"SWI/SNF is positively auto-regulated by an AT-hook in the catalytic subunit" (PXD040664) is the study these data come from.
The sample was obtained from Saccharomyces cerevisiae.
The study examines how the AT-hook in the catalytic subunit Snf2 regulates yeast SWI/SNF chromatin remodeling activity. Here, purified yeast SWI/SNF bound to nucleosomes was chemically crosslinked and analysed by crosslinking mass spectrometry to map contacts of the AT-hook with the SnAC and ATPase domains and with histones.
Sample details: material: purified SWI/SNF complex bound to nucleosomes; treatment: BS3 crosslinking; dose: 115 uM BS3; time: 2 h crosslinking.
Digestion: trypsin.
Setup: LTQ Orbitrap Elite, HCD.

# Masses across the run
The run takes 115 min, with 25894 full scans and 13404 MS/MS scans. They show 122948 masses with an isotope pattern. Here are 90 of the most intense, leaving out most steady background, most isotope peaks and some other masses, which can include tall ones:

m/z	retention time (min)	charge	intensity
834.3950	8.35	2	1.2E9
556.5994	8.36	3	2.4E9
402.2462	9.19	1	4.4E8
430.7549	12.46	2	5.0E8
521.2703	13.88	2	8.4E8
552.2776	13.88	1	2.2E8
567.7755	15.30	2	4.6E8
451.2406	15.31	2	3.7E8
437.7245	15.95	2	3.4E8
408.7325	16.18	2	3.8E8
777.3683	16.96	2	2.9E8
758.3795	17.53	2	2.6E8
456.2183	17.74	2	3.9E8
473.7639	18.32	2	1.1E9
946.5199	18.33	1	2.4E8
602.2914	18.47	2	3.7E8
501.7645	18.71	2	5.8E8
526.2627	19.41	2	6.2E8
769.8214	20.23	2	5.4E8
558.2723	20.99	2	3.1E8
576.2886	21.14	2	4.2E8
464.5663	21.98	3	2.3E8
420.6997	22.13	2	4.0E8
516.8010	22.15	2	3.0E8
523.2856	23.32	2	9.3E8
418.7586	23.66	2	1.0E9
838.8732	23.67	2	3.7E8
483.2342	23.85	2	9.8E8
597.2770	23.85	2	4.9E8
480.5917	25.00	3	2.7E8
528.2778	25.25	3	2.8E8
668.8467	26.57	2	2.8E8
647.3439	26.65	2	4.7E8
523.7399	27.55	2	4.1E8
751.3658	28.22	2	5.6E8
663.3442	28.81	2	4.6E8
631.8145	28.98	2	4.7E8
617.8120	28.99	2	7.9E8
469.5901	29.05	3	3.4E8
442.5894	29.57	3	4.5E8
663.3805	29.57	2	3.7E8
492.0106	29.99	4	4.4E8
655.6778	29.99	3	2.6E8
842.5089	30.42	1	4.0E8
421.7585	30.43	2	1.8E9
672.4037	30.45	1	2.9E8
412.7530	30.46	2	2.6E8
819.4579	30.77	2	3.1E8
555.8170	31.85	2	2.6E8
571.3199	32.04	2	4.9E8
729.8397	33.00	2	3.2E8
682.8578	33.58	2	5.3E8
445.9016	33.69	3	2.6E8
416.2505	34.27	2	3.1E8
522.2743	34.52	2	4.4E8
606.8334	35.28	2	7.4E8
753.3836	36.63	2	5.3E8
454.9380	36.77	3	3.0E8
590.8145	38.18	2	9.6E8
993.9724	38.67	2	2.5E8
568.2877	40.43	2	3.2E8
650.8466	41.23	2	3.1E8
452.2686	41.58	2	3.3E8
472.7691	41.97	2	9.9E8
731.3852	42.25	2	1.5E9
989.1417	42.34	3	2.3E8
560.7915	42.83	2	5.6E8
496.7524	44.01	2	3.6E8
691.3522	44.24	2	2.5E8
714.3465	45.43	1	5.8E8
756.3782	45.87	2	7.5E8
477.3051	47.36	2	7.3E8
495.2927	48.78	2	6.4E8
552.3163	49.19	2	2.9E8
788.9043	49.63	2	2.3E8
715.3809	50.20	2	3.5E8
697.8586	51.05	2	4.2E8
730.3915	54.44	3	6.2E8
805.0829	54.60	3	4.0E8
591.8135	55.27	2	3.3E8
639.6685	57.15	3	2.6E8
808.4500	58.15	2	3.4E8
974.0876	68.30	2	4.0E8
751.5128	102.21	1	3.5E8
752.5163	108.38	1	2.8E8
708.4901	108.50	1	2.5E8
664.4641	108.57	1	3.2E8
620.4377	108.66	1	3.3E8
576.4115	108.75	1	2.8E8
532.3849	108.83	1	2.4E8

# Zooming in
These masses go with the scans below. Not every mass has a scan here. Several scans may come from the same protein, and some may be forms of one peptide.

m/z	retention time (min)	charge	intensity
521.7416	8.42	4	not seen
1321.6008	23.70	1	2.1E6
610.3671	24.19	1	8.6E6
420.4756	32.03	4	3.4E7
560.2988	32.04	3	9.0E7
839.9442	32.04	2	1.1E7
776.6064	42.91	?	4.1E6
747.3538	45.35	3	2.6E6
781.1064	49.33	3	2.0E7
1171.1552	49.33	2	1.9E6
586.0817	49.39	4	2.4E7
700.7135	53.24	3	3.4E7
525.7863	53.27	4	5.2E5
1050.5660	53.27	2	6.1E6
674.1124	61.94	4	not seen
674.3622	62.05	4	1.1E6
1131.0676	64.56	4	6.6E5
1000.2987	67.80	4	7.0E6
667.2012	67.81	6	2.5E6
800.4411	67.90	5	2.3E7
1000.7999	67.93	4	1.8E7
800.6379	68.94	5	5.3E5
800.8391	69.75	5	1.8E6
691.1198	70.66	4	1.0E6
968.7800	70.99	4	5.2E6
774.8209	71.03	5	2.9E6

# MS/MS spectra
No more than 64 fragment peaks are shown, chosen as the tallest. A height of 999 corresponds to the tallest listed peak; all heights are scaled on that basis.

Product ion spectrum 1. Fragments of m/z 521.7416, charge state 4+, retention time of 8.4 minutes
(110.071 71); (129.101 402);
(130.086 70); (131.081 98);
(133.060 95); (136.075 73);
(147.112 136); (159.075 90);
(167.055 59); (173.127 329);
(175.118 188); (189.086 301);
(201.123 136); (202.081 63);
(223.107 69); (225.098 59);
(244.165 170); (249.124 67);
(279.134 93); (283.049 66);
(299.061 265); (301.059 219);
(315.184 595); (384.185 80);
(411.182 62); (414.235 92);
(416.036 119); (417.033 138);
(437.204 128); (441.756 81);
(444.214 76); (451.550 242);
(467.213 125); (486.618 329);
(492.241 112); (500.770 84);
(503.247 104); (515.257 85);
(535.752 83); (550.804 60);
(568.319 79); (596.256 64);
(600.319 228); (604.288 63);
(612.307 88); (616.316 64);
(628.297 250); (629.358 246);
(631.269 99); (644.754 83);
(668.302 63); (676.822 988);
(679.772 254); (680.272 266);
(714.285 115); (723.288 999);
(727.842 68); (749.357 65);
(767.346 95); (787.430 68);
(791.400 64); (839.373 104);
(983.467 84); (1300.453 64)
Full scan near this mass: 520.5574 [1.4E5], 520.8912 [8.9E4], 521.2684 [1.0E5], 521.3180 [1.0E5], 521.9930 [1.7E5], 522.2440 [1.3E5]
Putative peptide: NSSLNDTPGQSPHHYHHR
Match probability: 0.99
Other contenders: -
Protein: Nitrogen permease regulator 3 (NPR3, P38742)
Identified fragments:
- 110.071: Imm-H
- 136.075: Imm-Y
- 175.118: y1
- 202.081: b2
- 384.185: b4-H2O
- 451.550: y11³⁺
- 492.241: y7²⁺
- 535.752: y8²⁺
- 604.288: internal-PGQSPH
- 612.307: y4
- 628.297: y10²⁺
- 631.269: b6
- 668.302: b13²⁺
- 676.822: y11²⁺
- 749.357: y5
- 983.467: y7

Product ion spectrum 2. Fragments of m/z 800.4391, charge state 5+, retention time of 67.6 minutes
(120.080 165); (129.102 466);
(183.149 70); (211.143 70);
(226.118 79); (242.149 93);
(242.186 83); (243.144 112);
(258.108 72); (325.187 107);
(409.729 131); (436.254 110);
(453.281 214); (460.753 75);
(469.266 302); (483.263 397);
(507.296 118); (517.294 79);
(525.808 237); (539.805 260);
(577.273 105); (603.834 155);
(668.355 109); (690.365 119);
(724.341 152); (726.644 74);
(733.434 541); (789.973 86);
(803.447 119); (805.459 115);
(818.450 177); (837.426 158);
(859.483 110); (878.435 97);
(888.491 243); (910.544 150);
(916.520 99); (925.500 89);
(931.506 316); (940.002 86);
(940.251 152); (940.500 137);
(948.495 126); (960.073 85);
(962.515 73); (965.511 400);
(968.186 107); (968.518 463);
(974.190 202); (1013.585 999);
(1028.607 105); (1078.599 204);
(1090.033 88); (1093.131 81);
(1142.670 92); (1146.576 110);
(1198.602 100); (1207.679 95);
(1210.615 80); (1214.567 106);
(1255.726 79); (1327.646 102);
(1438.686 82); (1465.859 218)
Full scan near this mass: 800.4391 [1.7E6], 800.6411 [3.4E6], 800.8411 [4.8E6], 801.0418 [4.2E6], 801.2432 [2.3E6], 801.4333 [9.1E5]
Putative peptide: KIPHDLNFLQESYEVEHVIQIPLNKPLLTEELAK
Match probability: 0.99
Other contenders: -
Protein: Transcription initiation factor TFIID subunit 14 (TAF14, P35189)
Identified fragments:
- 120.080: Imm-F
- 129.102: y1-H2O
- 183.149: internal-IP-CO
- 211.143: internal-IP
- 242.149: internal-LQ
- 242.186: b2
- 243.144: internal-NK
- 258.108: internal-QE
- 325.187: internal-PLN
- 409.729: b7²⁺
- 453.281: internal-PLNK
- 483.263: b8²⁺
- 507.296: y9²⁺
- 539.805: b9²⁺
- 577.273: internal-PHDLN
- 603.834: b10²⁺
- 668.355: b11²⁺
- 690.365: y6
- 724.341: internal-PHDLNF
- 733.434: y13²⁺
- 789.973: y14²⁺
- 803.447: y7
- 818.450: b7
- 859.483: y22³⁺
- 888.491: y23³⁺
- 910.544: y16²⁺
- 931.506: y24³⁺
- 948.495: b8-NH3
- 960.073: y17²⁺
- 965.511: b8
- 974.190: y25³⁺
- 1013.585: y9
- 1028.607: y18²⁺
- 1078.599: b9
- 1090.033: b18²⁺
- 1093.131: y19²⁺
- 1142.670: y20²⁺
- 1146.576: b19²⁺
- 1210.615: b20²⁺
- 1255.726: y11
- 1465.859: y13

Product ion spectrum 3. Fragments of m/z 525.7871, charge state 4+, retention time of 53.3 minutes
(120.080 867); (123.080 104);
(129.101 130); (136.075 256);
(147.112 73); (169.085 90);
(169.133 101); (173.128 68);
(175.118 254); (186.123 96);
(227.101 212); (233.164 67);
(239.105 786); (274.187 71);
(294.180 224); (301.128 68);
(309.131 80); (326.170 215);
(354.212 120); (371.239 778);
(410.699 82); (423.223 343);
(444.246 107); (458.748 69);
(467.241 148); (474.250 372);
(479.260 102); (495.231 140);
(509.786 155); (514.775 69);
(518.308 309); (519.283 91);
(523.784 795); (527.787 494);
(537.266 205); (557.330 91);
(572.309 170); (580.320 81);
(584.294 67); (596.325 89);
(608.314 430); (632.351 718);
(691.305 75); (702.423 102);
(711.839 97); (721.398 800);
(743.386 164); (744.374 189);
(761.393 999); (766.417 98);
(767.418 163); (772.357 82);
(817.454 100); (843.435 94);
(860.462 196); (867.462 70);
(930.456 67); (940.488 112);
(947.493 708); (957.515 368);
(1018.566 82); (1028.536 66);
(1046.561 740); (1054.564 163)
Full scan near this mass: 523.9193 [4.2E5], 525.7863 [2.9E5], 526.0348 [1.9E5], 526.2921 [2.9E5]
Putative peptide: TQQHILPEVPPVENFPVR
Match probability: 0.99
Other contenders: -
Protein: Transcription initiation factor TFIID subunit 14 (TAF14, P35189)
Identified fragments:
- 120.080: Imm-F
- 175.118: y1
- 186.123: y3²⁺
- 227.101: internal-PE
- 274.187: y2
- 294.180: internal-VPP
- 326.170: internal-PEV
- 354.212: y3-NH3
- 371.239: y3
- 423.223: internal-PEVP
- 474.250: b8²⁺
- 479.260: y8²⁺
- 495.231: b4
- 514.775: b9-H2O²⁺
- 518.308: y4
- 523.784: b9²⁺
- 527.787: y9²⁺
- 537.266: internal-PPVEN
- 572.309: b10²⁺
- 580.320: a5
- 608.314: b5
- 632.351: y5
- 721.398: b6
- 743.386: y6-H2O
- 744.374: y6-NH3
- 761.393: y6
- 843.435: y7-NH3
- 860.462: y7
- 940.488: y8-NH3
- 947.493: b8
- 957.515: y8
- 1018.566: a9
- 1046.561: b9
- 1054.564: y9

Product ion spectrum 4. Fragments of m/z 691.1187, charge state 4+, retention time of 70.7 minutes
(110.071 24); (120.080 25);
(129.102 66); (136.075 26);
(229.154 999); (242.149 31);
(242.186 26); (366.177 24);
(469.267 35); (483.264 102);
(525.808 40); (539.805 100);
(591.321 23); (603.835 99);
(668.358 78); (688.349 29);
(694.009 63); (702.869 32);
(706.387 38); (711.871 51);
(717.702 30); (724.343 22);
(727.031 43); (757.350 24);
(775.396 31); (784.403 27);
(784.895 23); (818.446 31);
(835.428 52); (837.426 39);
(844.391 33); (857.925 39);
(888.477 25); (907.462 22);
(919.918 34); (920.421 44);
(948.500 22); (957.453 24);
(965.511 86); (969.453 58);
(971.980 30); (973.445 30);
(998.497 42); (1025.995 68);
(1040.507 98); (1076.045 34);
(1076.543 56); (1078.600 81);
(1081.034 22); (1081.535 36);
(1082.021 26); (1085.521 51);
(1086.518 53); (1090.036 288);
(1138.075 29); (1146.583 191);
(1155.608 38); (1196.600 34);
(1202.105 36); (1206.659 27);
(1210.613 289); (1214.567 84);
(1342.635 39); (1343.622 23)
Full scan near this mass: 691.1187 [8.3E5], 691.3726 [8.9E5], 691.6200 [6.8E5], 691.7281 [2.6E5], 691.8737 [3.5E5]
Compared with scan 2, this peptide measures about 1236.71 Da lighter. Recurring here: scan 2's b8²⁺, b9, b9²⁺, b10²⁺, b11²⁺, b18²⁺, b19²⁺ and b20²⁺.
Putative peptide: KIPHDLNFLQESYEVEHVIQIPL
Match probability: 0.99
Other contenders: -
Protein: Transcription initiation factor TFIID subunit 14 (TAF14, P35189)
Identified fragments:
- 110.071: Imm-H
- 120.080: Imm-F
- 136.075: Imm-Y
- 229.154: y2
- 242.149: internal-LQ
- 242.186: b2
- 366.177: internal-HDL
- 483.264: b8²⁺
- 539.805: b9²⁺
- 591.321: b5
- 603.835: b10²⁺
- 668.358: b11²⁺
- 694.009: b17³⁺
- 702.869: b12-H2O²⁺
- 711.871: b12²⁺
- 724.343: internal-PHDLNF
- 727.031: b18³⁺
- 784.403: b13-H2O²⁺
- 784.895: b13-NH3²⁺
- 818.446: b7
- 857.925: b14²⁺
- 907.462: b15²⁺
- 948.500: b8-NH3
- 965.511: b8
- 971.980: b16²⁺
- 1040.507: b17²⁺
- 1078.600: b9
- 1081.034: b18-H2O²⁺
- 1081.535: b18-NH3²⁺
- 1090.036: b18²⁺
- 1138.075: b19-NH3²⁺
- 1146.583: b19²⁺
- 1202.105: b20-NH3²⁺
- 1206.659: b10
- 1210.613: b20²⁺

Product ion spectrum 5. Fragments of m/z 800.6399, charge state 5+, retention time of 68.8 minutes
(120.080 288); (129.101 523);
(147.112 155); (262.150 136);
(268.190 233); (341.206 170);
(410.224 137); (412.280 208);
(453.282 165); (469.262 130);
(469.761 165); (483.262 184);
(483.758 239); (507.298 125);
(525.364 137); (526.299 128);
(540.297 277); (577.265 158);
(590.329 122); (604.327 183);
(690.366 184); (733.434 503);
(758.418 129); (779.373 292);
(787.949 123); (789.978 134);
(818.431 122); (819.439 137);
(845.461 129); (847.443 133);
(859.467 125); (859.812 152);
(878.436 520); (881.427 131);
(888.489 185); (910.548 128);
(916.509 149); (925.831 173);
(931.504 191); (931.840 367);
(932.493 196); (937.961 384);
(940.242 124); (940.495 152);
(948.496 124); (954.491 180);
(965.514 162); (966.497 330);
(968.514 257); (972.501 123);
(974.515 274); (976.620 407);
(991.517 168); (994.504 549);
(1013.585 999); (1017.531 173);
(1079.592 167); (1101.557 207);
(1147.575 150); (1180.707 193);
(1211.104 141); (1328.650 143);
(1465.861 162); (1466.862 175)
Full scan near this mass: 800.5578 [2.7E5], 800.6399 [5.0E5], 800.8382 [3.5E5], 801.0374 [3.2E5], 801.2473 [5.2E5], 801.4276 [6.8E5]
Compared with scan 2, the neutral mass is about 1.00 Da heavier. Shared peaks include scan 2's y9²⁺, y13, y13²⁺, y14²⁺, y16²⁺, y22³⁺, y23³⁺ and y24³⁺. Moved by the same mass, divided by the ion's charge: scan 2's b7 to 819.439, b7²⁺ to 410.224, b8 to 966.497, b8²⁺ to 483.758, b9 to 1079.592.
Putative peptide: KIPHDLN(+0.98)FLQESYEVEHVIQIPLNKPLLTEELAK
Match probability: 0.80
Other contenders: -
Protein: Transcription initiation factor TFIID subunit 14 (TAF14, P35189), if the peptide is right
Identified fragments:
- 120.080: Imm-F
- 129.101: y1-H2O
- 147.112: y1
- 410.224: b7²⁺
- 453.282: internal-PLNK
- 483.758: b8²⁺
- 507.298: y9²⁺
- 540.297: b9²⁺
- 604.327: b10²⁺
- 690.366: y6
- 733.434: y13²⁺
- 789.978: y14²⁺
- 819.439: b7
- 859.467: y22³⁺
- 888.489: y23³⁺
- 910.548: y16²⁺
- 931.504: y24³⁺
- 931.840: y24³⁺+i
- 948.496: b8-H2O
- 966.497: b8
- 1013.585: y9
- 1079.592: b9
- 1211.104: b20²⁺
- 1465.861: y13
- 1466.862: y13+i

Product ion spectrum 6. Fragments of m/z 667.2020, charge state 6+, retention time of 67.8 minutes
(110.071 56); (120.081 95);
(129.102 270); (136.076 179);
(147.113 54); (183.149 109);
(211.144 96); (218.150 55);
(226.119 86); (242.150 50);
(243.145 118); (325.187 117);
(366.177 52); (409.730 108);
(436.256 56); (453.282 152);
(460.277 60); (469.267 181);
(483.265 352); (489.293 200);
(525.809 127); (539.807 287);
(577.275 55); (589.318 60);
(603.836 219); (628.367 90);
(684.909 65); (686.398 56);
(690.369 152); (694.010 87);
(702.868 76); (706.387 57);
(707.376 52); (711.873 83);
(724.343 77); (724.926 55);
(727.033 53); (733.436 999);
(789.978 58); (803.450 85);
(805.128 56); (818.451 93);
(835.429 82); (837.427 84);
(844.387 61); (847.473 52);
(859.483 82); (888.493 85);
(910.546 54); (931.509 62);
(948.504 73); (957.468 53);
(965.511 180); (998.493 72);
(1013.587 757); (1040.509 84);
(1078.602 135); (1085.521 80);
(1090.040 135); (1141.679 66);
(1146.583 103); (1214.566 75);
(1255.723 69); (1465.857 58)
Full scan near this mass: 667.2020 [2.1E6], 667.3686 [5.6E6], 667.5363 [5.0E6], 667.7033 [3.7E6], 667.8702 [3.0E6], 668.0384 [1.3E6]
Same neutral mass as scan 2, at another charge and at about the same time. The peaks in common include that scan's y11, y13, y13²⁺, y14²⁺, y16²⁺, y22³⁺, y23³⁺ and y24³⁺.
Putative peptide: KIPHDLNFLQESYEVEHVIQIPLNKPLLTEELAK
Match probability: 0.99
Other contenders: -
Protein: Transcription initiation factor TFIID subunit 14 (TAF14, P35189)
Identified fragments:
- 110.071: Imm-H
- 120.081: Imm-F
- 129.102: y1-H2O
- 136.076: Imm-Y
- 147.113: y1
- 183.149: internal-IP-CO
- 211.144: internal-IP
- 218.150: y2
- 242.150: internal-LQ
- 243.145: internal-NK
- 325.187: internal-PLN
- 366.177: internal-HDL
- 409.730: b7²⁺
- 453.282: internal-PLNK
- 460.277: y4
- 483.265: b8²⁺
- 489.293: y13³⁺
- 539.807: b9²⁺
- 577.275: internal-PHDLN
- 589.318: y5
- 603.836: b10²⁺
- 628.367: y11²⁺
- 684.909: y12²⁺
- 686.398: b6-H2O
- 690.369: y6
- 694.010: b17³⁺
- 702.868: b12-H2O²⁺
- 711.873: b12²⁺
- 724.343: internal-PHDLNF
- 724.926: y13-NH3²⁺
- 727.033: b18³⁺
- 733.436: y13²⁺
- 789.978: y14²⁺
- 803.450: y7
- 805.128: y21³⁺
- 818.451: b7
- 859.483: y22³⁺
- 888.493: y23³⁺
- 910.546: y16²⁺
- 931.509: y24³⁺
- 1013.587: y9
- 1040.509: b17²⁺
- 1078.602: b9
- 1090.040: b18²⁺
- 1141.679: y10
- 1146.583: b19²⁺
- 1255.723: y11
- 1465.857: y13

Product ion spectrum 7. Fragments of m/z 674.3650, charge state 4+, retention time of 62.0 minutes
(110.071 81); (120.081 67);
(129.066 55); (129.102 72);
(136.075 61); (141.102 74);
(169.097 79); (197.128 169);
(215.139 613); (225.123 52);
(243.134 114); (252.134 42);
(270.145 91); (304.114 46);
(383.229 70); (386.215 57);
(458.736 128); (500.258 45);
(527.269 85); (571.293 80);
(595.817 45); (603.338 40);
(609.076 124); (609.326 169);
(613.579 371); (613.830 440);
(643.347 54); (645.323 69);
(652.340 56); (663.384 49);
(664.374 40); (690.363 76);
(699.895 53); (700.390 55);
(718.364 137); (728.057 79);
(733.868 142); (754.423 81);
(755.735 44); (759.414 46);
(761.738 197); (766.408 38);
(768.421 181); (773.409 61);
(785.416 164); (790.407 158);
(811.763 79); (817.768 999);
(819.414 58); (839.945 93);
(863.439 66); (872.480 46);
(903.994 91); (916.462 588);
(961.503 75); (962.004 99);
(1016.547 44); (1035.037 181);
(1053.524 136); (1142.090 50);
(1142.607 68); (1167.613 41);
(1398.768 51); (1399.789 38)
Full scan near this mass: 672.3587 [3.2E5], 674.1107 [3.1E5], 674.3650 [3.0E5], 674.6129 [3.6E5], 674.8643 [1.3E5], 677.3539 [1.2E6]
Putative peptide: EIPATIFDKVIYHLHPTFANPNR at M+1
Match probability: 0.99
Other contenders: -
Protein: Transcription initiation factor TFIID subunit 14 (TAF14, P35189)
Identified fragments:
- 110.071: Imm-H
- 120.081: Imm-F
- 136.075: Imm-Y
- 141.102: internal-PA-CO
- 169.097: internal-PA
- 215.139: a2
- 225.123: b2-H2O
- 243.134: b2
- 252.134: internal-PAT-H2O
- 270.145: internal-PAT
- 383.229: internal-IPAT
- 386.215: y3
- 458.736: y8²⁺
- 500.258: y4
- 527.269: y9²⁺
- 571.293: y5
- 613.579: y21⁴⁺
- 613.830: y21⁴⁺+i
- 645.323: internal-PATIFD
- 652.340: y11²⁺
- 690.363: y17³⁺
- 718.364: y6
- 728.057: y18³⁺
- 733.868: y12²⁺
- 761.738: y19³⁺
- 785.416: y20³⁺
- 790.407: y13²⁺
- 817.768: y21³⁺
- 819.414: y7
- 839.945: y14²⁺
- 903.994: y15²⁺
- 916.462: y8
- 961.503: y16²⁺
- 962.004: y16²⁺+i
- 1035.037: y17²⁺
- 1053.524: y9

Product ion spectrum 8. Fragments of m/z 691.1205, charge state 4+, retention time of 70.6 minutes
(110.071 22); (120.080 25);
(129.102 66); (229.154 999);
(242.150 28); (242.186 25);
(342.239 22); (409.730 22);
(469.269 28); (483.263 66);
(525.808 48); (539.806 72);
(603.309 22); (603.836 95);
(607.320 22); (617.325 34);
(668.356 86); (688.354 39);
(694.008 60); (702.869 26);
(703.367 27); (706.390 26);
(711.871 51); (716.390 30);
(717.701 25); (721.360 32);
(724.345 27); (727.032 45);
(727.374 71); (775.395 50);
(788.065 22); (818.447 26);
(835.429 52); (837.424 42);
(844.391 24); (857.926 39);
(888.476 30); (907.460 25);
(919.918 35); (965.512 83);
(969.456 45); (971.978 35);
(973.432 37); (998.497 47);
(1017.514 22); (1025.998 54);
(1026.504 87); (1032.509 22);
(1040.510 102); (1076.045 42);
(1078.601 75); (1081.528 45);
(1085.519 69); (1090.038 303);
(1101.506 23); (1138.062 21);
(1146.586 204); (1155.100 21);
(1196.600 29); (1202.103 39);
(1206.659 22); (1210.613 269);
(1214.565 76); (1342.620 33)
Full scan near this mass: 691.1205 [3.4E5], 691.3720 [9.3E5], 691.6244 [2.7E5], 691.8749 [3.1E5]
Same precursor as scan 4 and at about the same time. The peaks in common include scan 4's b16²⁺, b17²⁺, b17³⁺, b18²⁺, b18³⁺, b19²⁺, b20²⁺ and y2.
Putative peptide: KIPHDLNFLQESYEVEHVIQIPL
Match probability: 0.99
Other contenders: -
Protein: Transcription initiation factor TFIID subunit 14 (TAF14, P35189)
Identified fragments:
- 110.071: Imm-H
- 120.080: Imm-F
- 229.154: y2
- 242.150: internal-LQ
- 242.186: b2
- 342.239: y3
- 409.730: b7²⁺
- 483.263: b8²⁺
- 539.806: b9²⁺
- 603.836: b10²⁺
- 668.356: b11²⁺
- 694.008: b17³⁺
- 702.869: b12-H2O²⁺
- 703.367: b12-H2O²⁺+i
- 711.871: b12²⁺
- 724.345: internal-PHDLNF
- 727.032: b18³⁺
- 818.447: b7
- 857.926: b14²⁺
- 907.460: b15²⁺
- 965.512: b8
- 971.978: b16²⁺
- 1040.510: b17²⁺
- 1078.601: b9
- 1081.528: b18-NH3²⁺
- 1090.038: b18²⁺
- 1138.062: b19-NH3²⁺
- 1146.586: b19²⁺
- 1202.103: b20-NH3²⁺
- 1206.659: b10
- 1210.613: b20²⁺

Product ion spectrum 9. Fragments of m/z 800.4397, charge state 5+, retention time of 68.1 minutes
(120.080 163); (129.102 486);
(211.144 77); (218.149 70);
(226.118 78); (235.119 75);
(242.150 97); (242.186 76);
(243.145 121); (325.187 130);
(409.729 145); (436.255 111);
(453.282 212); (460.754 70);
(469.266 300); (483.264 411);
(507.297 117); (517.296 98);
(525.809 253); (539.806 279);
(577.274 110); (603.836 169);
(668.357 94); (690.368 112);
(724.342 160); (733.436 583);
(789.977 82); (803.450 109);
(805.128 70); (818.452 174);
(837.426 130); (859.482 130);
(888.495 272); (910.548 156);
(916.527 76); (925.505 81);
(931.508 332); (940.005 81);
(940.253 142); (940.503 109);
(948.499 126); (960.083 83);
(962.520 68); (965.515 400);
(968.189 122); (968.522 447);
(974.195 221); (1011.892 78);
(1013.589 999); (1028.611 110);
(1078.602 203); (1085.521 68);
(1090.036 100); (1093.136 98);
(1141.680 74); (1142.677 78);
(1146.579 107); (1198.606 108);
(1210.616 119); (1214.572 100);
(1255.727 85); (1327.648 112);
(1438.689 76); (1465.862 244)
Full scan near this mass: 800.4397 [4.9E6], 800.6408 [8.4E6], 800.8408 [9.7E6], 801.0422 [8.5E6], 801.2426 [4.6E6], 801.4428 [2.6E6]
The same precursor as scan 2. Shared peaks include that scan's y17²⁺, y18²⁺, y19²⁺, y20²⁺, y22³⁺, y23³⁺, y24³⁺ and y25³⁺.
Putative peptide: KIPHDLNFLQESYEVEHVIQIPLNKPLLTEELAK
Match probability: 0.99
Other contenders: -
Protein: Transcription initiation factor TFIID subunit 14 (TAF14, P35189)
Identified fragments:
- 120.080: Imm-F
- 129.102: y1-H2O
- 211.144: internal-IP
- 218.149: y2
- 235.119: internal-PH
- 242.150: internal-LQ
- 242.186: b2
- 243.145: internal-NK
- 325.187: internal-PLN
- 409.729: b7²⁺
- 453.282: internal-PLNK
- 483.264: b8²⁺
- 507.297: y9²⁺
- 539.806: b9²⁺
- 577.274: internal-PHDLN
- 603.836: b10²⁺
- 668.357: b11²⁺
- 690.368: y6
- 724.342: internal-PHDLNF
- 733.436: y13²⁺
- 789.977: y14²⁺
- 803.450: y7
- 805.128: y21³⁺
- 818.452: b7
- 859.482: y22³⁺
- 888.495: y23³⁺
- 910.548: y16²⁺
- 916.527: y8
- 931.508: y24³⁺
- 948.499: b8-NH3
- 960.083: y17²⁺
- 965.515: b8
- 974.195: y25³⁺
- 1011.892: y26³⁺
- 1013.589: y9
- 1028.611: y18²⁺
- 1078.602: b9
- 1090.036: b18²⁺
- 1093.136: y19²⁺
- 1141.680: y10
- 1142.677: y20²⁺
- 1146.579: b19²⁺
- 1210.616: b20²⁺
- 1255.727: y11
- 1465.862: y13

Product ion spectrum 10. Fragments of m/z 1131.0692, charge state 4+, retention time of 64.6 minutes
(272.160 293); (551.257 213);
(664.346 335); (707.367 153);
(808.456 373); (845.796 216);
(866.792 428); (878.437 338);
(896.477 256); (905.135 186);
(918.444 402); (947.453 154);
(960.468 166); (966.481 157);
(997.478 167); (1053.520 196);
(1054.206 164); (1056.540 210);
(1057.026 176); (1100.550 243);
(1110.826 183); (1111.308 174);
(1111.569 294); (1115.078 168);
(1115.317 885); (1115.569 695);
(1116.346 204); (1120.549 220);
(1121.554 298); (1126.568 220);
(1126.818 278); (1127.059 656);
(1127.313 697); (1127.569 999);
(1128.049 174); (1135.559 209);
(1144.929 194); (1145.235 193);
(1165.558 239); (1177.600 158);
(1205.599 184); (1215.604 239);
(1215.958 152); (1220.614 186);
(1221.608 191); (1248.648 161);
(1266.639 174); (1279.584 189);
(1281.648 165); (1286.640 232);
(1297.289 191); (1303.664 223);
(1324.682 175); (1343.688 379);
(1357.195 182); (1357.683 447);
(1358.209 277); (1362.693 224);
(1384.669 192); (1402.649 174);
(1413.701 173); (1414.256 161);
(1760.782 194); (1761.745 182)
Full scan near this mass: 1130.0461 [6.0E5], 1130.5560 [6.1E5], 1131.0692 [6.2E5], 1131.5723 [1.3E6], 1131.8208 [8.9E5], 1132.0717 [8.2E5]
Putative peptide: none found

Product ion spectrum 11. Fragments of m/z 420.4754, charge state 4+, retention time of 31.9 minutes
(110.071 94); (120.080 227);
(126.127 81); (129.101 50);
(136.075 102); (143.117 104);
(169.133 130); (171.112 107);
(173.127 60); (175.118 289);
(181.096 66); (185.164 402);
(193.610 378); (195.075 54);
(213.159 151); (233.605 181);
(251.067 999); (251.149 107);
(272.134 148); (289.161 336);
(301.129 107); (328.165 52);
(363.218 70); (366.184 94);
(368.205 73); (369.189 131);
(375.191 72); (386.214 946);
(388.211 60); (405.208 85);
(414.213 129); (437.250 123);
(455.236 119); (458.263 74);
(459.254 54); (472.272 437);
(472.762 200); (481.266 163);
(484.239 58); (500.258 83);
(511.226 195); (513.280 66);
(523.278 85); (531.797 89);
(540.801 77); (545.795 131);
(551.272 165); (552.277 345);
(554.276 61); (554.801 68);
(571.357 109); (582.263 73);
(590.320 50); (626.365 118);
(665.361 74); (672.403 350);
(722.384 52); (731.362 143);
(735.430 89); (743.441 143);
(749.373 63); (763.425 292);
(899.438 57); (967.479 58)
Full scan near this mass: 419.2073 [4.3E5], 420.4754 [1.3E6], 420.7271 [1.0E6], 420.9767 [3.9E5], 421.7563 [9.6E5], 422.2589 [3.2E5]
Putative peptide: VIYHLHPTFANPNR
Match probability: 0.99
Other contenders: -
Protein: Transcription initiation factor TFIID subunit 14 (TAF14, P35189)
Identified fragments:
- 110.071: Imm-H
- 120.080: Imm-F
- 136.075: Imm-Y
- 175.118: y1
- 185.164: a2
- 193.610: y3²⁺
- 213.159: b2
- 251.149: internal-HL
- 272.134: y2-NH3
- 289.161: y2
- 301.129: internal-YH
- 368.205: y3-H2O
- 369.189: y3-NH3
- 386.214: y3
- 388.211: internal-HLH
- 414.213: internal-IYH
- 481.266: b8²⁺
- 500.258: y4
- 513.280: b4
- 545.795: b9-H2O²⁺
- 551.272: internal-YHLH
- 554.276: y5-NH3
- 554.801: b9²⁺
- 590.320: b10²⁺
- 626.365: b5
- 735.430: a6
- 763.425: b6
- 899.438: y8-NH3

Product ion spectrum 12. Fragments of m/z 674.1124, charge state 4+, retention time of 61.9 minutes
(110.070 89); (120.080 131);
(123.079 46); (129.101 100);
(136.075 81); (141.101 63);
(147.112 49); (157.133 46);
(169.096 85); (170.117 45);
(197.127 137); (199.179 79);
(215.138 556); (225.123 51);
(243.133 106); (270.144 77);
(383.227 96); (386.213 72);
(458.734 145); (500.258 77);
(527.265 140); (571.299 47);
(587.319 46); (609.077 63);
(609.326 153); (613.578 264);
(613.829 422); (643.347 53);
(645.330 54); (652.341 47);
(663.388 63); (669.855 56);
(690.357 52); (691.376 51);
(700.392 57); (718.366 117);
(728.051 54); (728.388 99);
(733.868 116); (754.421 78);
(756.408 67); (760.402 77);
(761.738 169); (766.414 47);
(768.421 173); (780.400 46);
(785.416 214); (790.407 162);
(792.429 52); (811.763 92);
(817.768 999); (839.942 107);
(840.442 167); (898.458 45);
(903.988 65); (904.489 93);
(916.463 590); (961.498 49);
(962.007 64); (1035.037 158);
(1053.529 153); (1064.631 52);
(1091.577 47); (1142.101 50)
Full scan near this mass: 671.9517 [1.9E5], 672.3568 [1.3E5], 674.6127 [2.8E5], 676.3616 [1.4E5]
Putative peptide: EIPATIFDKVIYHLHPTFANPNR
Match probability: 0.99
Other contenders: -
Protein: Transcription initiation factor TFIID subunit 14 (TAF14, P35189)
Identified fragments:
- 110.070: Imm-H
- 120.080: Imm-F
- 136.075: Imm-Y
- 141.101: internal-PA-CO
- 169.096: internal-PA
- 215.138: a2
- 225.123: b2-H2O
- 243.133: b2
- 270.144: internal-PAT
- 383.227: internal-IPAT
- 386.213: y3
- 458.734: y8²⁺
- 500.258: y4
- 527.265: y9²⁺
- 571.299: y5
- 613.578: y21⁴⁺
- 613.829: y21⁴⁺+i
- 652.341: y11²⁺
- 669.855: precursor-NH3⁴⁺
- 690.357: y17³⁺
- 718.366: y6
- 728.051: y18³⁺
- 728.388: y18³⁺+i
- 733.868: y12²⁺
- 754.421: b7-H2O
- 761.738: y19³⁺
- 785.416: y20³⁺
- 790.407: y13²⁺
- 817.768: y21³⁺
- 839.942: y14²⁺
- 840.442: b22³⁺
- 898.458: y8-H2O
- 903.988: y15²⁺
- 904.489: y15²⁺+i
- 916.463: y8
- 961.498: y16²⁺
- 962.007: y16²⁺+i
- 1035.037: y17²⁺
- 1053.529: y9
- 1091.577: y18²⁺
- 1142.101: y19²⁺

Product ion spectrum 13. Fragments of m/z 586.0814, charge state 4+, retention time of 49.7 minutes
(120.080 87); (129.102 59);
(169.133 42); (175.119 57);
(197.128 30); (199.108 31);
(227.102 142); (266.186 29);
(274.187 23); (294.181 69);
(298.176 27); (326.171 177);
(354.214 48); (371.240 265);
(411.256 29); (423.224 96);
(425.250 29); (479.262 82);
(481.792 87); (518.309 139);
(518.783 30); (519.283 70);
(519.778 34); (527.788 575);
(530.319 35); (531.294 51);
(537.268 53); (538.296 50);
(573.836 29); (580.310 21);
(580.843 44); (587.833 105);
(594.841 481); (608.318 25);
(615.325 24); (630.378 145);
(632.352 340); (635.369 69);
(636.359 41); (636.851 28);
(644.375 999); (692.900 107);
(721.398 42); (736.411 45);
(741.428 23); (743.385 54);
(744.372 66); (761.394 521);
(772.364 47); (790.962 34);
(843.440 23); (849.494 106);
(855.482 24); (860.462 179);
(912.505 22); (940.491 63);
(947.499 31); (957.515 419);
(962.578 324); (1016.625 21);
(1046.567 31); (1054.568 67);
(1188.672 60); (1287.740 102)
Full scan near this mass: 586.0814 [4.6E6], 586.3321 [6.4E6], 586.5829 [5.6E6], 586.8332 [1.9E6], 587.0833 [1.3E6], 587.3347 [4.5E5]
Compared with scan 3, this peptide measures about 241.18 Da heavier. Recurring here: that scan's y4, y5, y6, y7, y8, y8²⁺, y9 and y9²⁺. Moved by the same mass, divided by the ion's charge: that scan's b4 to 736.411 (b6 here), b5 to 849.494 (b7 here), b6 to 962.578 (b8 here), b8 to 1188.672 (b10 here), b8²⁺ to 594.841 (b10²⁺ here).
Putative peptide: IKTQQHILPEVPPVENFPVR
Match probability: 0.99
Other contenders: -
Protein: Transcription initiation factor TFIID subunit 14 (TAF14, P35189)
Identified fragments:
- 120.080: Imm-F
- 169.133: internal-VP-CO
- 175.119: y1
- 197.128: internal-VP
- 199.108: internal-PE-CO
- 227.102: internal-PE
- 274.187: y2
- 294.181: internal-VPP
- 326.171: internal-PEV
- 354.214: y3-NH3
- 371.240: y3
- 423.224: internal-PEVP
- 425.250: b7²⁺
- 479.262: y8²⁺
- 481.792: b8²⁺
- 518.309: y4
- 518.783: y9-H2O²⁺
- 527.788: y9²⁺
- 530.319: b9²⁺
- 537.268: internal-PPVEN
- 594.841: b10²⁺
- 615.325: y5-NH3
- 632.352: y5
- 635.369: b11-H2O²⁺
- 644.375: b11²⁺
- 692.900: b12²⁺
- 736.411: b6
- 741.428: b13²⁺
- 743.385: y6-H2O
- 744.372: y6-NH3
- 761.394: y6
- 790.962: b14²⁺
- 843.440: y7-NH3
- 849.494: b7
- 855.482: b15²⁺
- 860.462: y7
- 912.505: b16²⁺
- 940.491: y8-NH3
- 957.515: y8
- 962.578: b8
- 1054.568: y9
- 1188.672: b10
- 1287.740: b11

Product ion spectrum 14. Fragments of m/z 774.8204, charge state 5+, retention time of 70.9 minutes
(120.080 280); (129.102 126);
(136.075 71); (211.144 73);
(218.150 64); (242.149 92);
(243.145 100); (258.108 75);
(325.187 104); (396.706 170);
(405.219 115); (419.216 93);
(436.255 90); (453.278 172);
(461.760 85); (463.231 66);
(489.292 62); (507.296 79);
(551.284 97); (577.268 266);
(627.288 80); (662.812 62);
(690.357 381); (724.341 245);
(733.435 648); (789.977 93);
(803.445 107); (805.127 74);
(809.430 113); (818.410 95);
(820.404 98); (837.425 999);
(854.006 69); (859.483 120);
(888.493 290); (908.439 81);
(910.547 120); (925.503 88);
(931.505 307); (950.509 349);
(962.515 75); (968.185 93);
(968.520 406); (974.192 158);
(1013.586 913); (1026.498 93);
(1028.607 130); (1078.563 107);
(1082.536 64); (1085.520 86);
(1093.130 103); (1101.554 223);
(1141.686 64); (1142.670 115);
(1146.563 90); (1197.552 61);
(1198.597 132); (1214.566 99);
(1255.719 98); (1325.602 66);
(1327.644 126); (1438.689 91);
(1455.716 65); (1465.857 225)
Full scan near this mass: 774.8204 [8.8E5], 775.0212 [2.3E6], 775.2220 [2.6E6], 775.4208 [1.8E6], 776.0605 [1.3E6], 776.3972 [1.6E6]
Against scan 2, the neutral mass is about 128.09 Da lighter. The peaks in common include that scan's y16²⁺, y18²⁺, y19²⁺, y20²⁺, y22³⁺, y23³⁺, y24³⁺ and y25³⁺. Shifted by that mass, divided by the ion's charge: that scan's b7 to 690.357 (b6 here), b8 to 837.425 (b7 here), b8²⁺ to 419.216 (b7²⁺ here), b9 to 950.509 (b8 here), b19²⁺ to 1082.536 (b18²⁺ here).
Putative peptide: IPHDLNFLQESYEVEHVIQIPLNKPLLTEELAK
Match probability: 0.99
Other contenders: -
Protein: Transcription initiation factor TFIID subunit 14 (TAF14, P35189)
Identified fragments:
- 120.080: Imm-F
- 129.102: y1-H2O
- 136.075: Imm-Y
- 211.144: b2
- 218.150: y2
- 242.149: internal-LQ
- 243.145: internal-NK
- 258.108: internal-QE
- 325.187: internal-PLN
- 419.216: b7²⁺
- 453.278: internal-PLNK
- 463.231: b4
- 489.292: y13³⁺
- 507.296: y9²⁺
- 577.268: internal-PHDLN
- 690.357: b6
- 724.341: internal-PHDLNF
- 733.435: y13²⁺
- 789.977: y14²⁺
- 803.445: y7
- 805.127: y21³⁺
- 809.430: a7
- 820.404: b7-NH3
- 837.425: b7
- 854.006: y15²⁺
- 859.483: y22³⁺
- 888.493: y23³⁺
- 910.547: y16²⁺
- 931.505: y24³⁺
- 950.509: b8
- 974.192: y25³⁺
- 1013.586: y9
- 1028.607: y18²⁺
- 1078.563: b9
- 1082.536: b18²⁺
- 1093.130: y19²⁺
- 1141.686: y10
- 1142.670: y20²⁺
- 1146.563: b19²⁺
- 1255.719: y11
- 1465.857: y13

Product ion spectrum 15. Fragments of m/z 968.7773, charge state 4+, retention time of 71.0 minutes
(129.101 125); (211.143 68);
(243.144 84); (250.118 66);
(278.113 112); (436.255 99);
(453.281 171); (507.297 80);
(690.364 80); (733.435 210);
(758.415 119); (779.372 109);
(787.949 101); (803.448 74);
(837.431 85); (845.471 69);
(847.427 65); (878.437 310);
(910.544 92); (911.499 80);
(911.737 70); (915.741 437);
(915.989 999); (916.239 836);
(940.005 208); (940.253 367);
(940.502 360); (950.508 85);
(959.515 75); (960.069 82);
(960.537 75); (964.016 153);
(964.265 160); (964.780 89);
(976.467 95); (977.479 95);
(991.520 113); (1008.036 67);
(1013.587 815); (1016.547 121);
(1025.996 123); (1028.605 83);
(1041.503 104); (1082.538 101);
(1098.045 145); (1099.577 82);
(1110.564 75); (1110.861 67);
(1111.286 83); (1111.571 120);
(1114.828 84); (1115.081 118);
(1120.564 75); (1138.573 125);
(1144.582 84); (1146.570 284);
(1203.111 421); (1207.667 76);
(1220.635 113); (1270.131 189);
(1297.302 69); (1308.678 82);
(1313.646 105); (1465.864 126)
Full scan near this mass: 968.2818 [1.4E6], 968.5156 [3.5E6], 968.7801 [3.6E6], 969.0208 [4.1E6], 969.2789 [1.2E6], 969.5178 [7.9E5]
Putative peptide: IPHDLNFLQESYEVEHVIQIPLNKPLLTEELAK at M+2
Match probability: 0.90
Other contenders: -
Protein: Transcription initiation factor TFIID subunit 14 (TAF14, P35189)
Identified fragments:
- 129.101: y1-H2O
- 211.143: b2
- 453.281: internal-PLNK
- 507.297: y9²⁺
- 690.364: b6
- 733.435: y13²⁺
- 803.448: y7
- 837.431: b7
- 910.544: y16²⁺
- 915.741: y31⁴⁺
- 915.989: y31⁴⁺+i
- 916.239: y31⁴⁺+2i
- 940.005: y32⁴⁺
- 940.253: y32⁴⁺+i
- 940.502: y32⁴⁺+2i
- 950.508: b8
- 960.069: y17²⁺
- 964.016: precursor-NH3⁴⁺
- 964.265: precursor-NH3⁴⁺+i
- 976.467: b16²⁺
- 1013.587: y9
- 1025.996: b17²⁺
- 1028.605: y18²⁺
- 1082.538: b18²⁺
- 1146.570: b19²⁺
- 1203.111: b20²⁺
- 1220.635: y31³⁺
- 1465.864: y13

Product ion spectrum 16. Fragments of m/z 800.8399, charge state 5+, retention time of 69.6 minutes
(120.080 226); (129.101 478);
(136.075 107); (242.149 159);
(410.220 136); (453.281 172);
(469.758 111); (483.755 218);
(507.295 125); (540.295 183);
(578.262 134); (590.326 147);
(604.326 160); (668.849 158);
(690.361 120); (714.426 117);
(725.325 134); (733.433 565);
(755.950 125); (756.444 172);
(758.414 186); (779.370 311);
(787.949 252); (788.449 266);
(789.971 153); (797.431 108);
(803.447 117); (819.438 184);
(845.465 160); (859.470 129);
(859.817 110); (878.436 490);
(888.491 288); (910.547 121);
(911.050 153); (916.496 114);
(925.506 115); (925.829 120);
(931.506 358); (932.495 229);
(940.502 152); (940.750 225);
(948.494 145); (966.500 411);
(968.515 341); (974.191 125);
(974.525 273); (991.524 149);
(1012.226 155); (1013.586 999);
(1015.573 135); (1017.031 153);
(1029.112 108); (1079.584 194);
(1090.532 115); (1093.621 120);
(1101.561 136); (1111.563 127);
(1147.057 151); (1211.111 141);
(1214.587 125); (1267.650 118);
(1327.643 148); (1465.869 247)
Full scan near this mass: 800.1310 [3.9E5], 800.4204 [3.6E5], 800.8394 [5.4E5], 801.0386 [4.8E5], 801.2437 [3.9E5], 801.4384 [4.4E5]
Putative peptide: KIPHDLN(+0.98)FLQESYEVEHVIQIPLNKPLLTEELAK at M+1
Match probability: 0.90
Other contenders: -
Protein: Transcription initiation factor TFIID subunit 14 (TAF14, P35189)
Identified fragments:
- 120.080: Imm-F
- 129.101: y1-H2O
- 136.075: Imm-Y
- 242.149: internal-LQ
- 410.220: b7²⁺
- 453.281: internal-PLNK
- 483.755: b8²⁺
- 507.295: y9²⁺
- 540.295: b9²⁺
- 604.326: b10²⁺
- 668.849: b11²⁺
- 690.361: y6
- 725.325: internal-PHDLN(+0.98)F
- 733.433: y13²⁺
- 789.971: y14²⁺
- 803.447: y7
- 819.438: b7
- 859.470: y22³⁺
- 888.491: y23³⁺
- 910.547: y16²⁺
- 911.050: y16²⁺+i
- 931.506: y24³⁺
- 948.494: b8-H2O
- 966.500: b8
- 974.191: y25³⁺
- 974.525: y25³⁺+i
- 1013.586: y9
- 1079.584: b9
- 1090.532: b18²⁺
- 1211.111: b20²⁺
- 1267.650: b21²⁺
- 1465.869: y13

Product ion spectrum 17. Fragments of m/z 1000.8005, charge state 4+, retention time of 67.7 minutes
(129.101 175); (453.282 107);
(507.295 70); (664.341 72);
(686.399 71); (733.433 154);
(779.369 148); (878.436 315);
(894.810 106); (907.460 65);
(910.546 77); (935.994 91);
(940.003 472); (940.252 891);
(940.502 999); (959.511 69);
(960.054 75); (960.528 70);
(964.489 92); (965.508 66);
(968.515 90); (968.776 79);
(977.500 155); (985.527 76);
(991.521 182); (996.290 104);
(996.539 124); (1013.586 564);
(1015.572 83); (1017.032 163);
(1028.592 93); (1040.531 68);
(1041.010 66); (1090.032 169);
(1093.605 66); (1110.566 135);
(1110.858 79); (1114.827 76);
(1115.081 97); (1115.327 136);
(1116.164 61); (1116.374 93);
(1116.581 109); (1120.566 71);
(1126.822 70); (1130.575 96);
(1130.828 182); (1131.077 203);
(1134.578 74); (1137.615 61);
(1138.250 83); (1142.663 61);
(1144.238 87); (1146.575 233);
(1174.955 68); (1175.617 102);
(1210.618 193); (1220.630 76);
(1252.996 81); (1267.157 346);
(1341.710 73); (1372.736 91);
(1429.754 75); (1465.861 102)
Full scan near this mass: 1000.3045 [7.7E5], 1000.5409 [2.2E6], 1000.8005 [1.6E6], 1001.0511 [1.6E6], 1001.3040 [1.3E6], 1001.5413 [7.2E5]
Putative peptide: KIPHDLNFLQESYEVEHVIQIPLNKPLLTEELAK at M+2
Match probability: 0.90
Other contenders: -
Protein: Transcription initiation factor TFIID subunit 14 (TAF14, P35189)
Identified fragments:
- 129.101: y1-H2O
- 453.282: internal-PLNK
- 507.295: y9²⁺
- 686.399: b6-H2O
- 733.433: y13²⁺
- 907.460: b15²⁺
- 910.546: y16²⁺
- 940.003: y32⁴⁺
- 940.252: y32⁴⁺+i
- 940.502: y32⁴⁺+2i
- 965.508: b8
- 1013.586: y9
- 1028.592: y18²⁺
- 1090.032: b18²⁺
- 1142.663: y20²⁺
- 1146.575: b19²⁺
- 1174.955: y30³⁺
- 1210.618: b20²⁺
- 1220.630: y31³⁺
- 1252.996: y32³⁺
- 1267.157: b21²⁺
- 1465.861: y13

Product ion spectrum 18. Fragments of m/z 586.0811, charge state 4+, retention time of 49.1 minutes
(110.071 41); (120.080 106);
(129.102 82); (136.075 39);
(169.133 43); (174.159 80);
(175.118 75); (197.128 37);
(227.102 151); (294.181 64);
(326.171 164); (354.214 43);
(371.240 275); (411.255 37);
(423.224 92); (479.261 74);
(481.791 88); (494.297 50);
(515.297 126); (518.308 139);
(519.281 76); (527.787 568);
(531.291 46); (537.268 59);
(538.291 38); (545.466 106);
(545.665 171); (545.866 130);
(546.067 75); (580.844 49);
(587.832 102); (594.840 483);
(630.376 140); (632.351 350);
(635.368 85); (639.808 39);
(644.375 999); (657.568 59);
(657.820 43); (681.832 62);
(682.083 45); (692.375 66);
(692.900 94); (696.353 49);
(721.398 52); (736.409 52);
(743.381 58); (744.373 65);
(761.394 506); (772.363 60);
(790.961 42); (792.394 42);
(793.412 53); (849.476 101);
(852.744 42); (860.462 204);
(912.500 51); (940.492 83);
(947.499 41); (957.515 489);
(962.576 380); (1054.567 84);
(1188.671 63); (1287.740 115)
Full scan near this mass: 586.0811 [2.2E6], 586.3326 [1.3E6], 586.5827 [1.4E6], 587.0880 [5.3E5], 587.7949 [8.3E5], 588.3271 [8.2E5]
The same precursor as scan 13. The peaks in common include that scan's y4, y5, y6, y7, y8, y8²⁺, y9 and y9²⁺.
Putative peptide: IKTQQHILPEVPPVENFPVR
Match probability: 0.99
Other contenders: -
Protein: Transcription initiation factor TFIID subunit 14 (TAF14, P35189)
Identified fragments:
- 110.071: Imm-H
- 120.080: Imm-F
- 169.133: internal-VP-CO
- 175.118: y1
- 197.128: internal-VP
- 227.102: internal-PE
- 294.181: internal-VPP
- 326.171: internal-PEV
- 354.214: y3-NH3
- 371.240: y3
- 423.224: internal-PEVP
- 479.261: y8²⁺
- 481.791: b8²⁺
- 518.308: y4
- 527.787: y9²⁺
- 537.268: internal-PPVEN
- 594.840: b10²⁺
- 632.351: y5
- 635.368: b11-H2O²⁺
- 644.375: b11²⁺
- 692.900: b12²⁺
- 736.409: b6
- 743.381: y6-H2O
- 744.373: y6-NH3
- 761.394: y6
- 790.961: b14²⁺
- 860.462: y7
- 912.500: b16²⁺
- 940.492: y8-NH3
- 957.515: y8
- 962.576: b8
- 1054.567: y9
- 1188.671: b10
- 1287.740: b11

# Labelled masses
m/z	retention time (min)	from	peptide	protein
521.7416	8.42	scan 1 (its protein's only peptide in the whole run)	NSSLNDTPGQSPHHYHHR	NPR3 (rests on one peptide)
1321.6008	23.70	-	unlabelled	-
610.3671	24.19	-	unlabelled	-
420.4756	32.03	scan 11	VIYHLHPTFANPNR	TAF14
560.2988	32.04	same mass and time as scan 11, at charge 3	VIYHLHPTFANPNR	TAF14
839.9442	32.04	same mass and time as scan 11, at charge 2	VIYHLHPTFANPNR	TAF14
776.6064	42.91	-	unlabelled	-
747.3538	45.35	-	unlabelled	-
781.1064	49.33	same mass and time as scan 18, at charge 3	IKTQQHILPEVPPVENFPVR	TAF14
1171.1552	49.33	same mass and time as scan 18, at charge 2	IKTQQHILPEVPPVENFPVR	TAF14
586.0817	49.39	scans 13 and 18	IKTQQHILPEVPPVENFPVR	TAF14
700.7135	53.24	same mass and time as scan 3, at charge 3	TQQHILPEVPPVENFPVR	TAF14
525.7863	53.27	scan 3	TQQHILPEVPPVENFPVR	TAF14
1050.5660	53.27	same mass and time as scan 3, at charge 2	TQQHILPEVPPVENFPVR	TAF14
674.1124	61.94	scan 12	EIPATIFDKVIYHLHPTFANPNR	TAF14
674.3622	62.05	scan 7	EIPATIFDKVIYHLHPTFANPNR at M+1	TAF14
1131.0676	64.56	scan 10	unlabelled	-
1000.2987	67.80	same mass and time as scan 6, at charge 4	KIPHDLNFLQESYEVEHVIQIPLNKPLLTEELAK	TAF14
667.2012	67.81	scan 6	KIPHDLNFLQESYEVEHVIQIPLNKPLLTEELAK	TAF14
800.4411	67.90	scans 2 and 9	KIPHDLNFLQESYEVEHVIQIPLNKPLLTEELAK	TAF14
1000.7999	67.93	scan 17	KIPHDLNFLQESYEVEHVIQIPLNKPLLTEELAK at M+2	TAF14
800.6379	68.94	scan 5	KIPHDLN(+0.98)FLQESYEVEHVIQIPLNKPLLTEELAK (uncertain)	TAF14, if the peptide is right
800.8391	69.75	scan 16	KIPHDLN(+0.98)FLQESYEVEHVIQIPLNKPLLTEELAK at M+1	TAF14
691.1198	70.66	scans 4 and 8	KIPHDLNFLQESYEVEHVIQIPL	TAF14
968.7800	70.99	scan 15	IPHDLNFLQESYEVEHVIQIPLNKPLLTEELAK at M+2	TAF14
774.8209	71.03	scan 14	IPHDLNFLQESYEVEHVIQIPLNKPLLTEELAK	TAF14

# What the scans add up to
- Scans 2, 3, 4, 6, 7, 8, 9, 11, 12, 13, 14, 15, 16, 17 and 18: 7 peptides of Transcription initiation factor TFIID subunit 14 (TAF14, P35189). These scans cover residues 11-30, 45-67 and 100-133 of its 244 residues. Scan 5 may belong here too.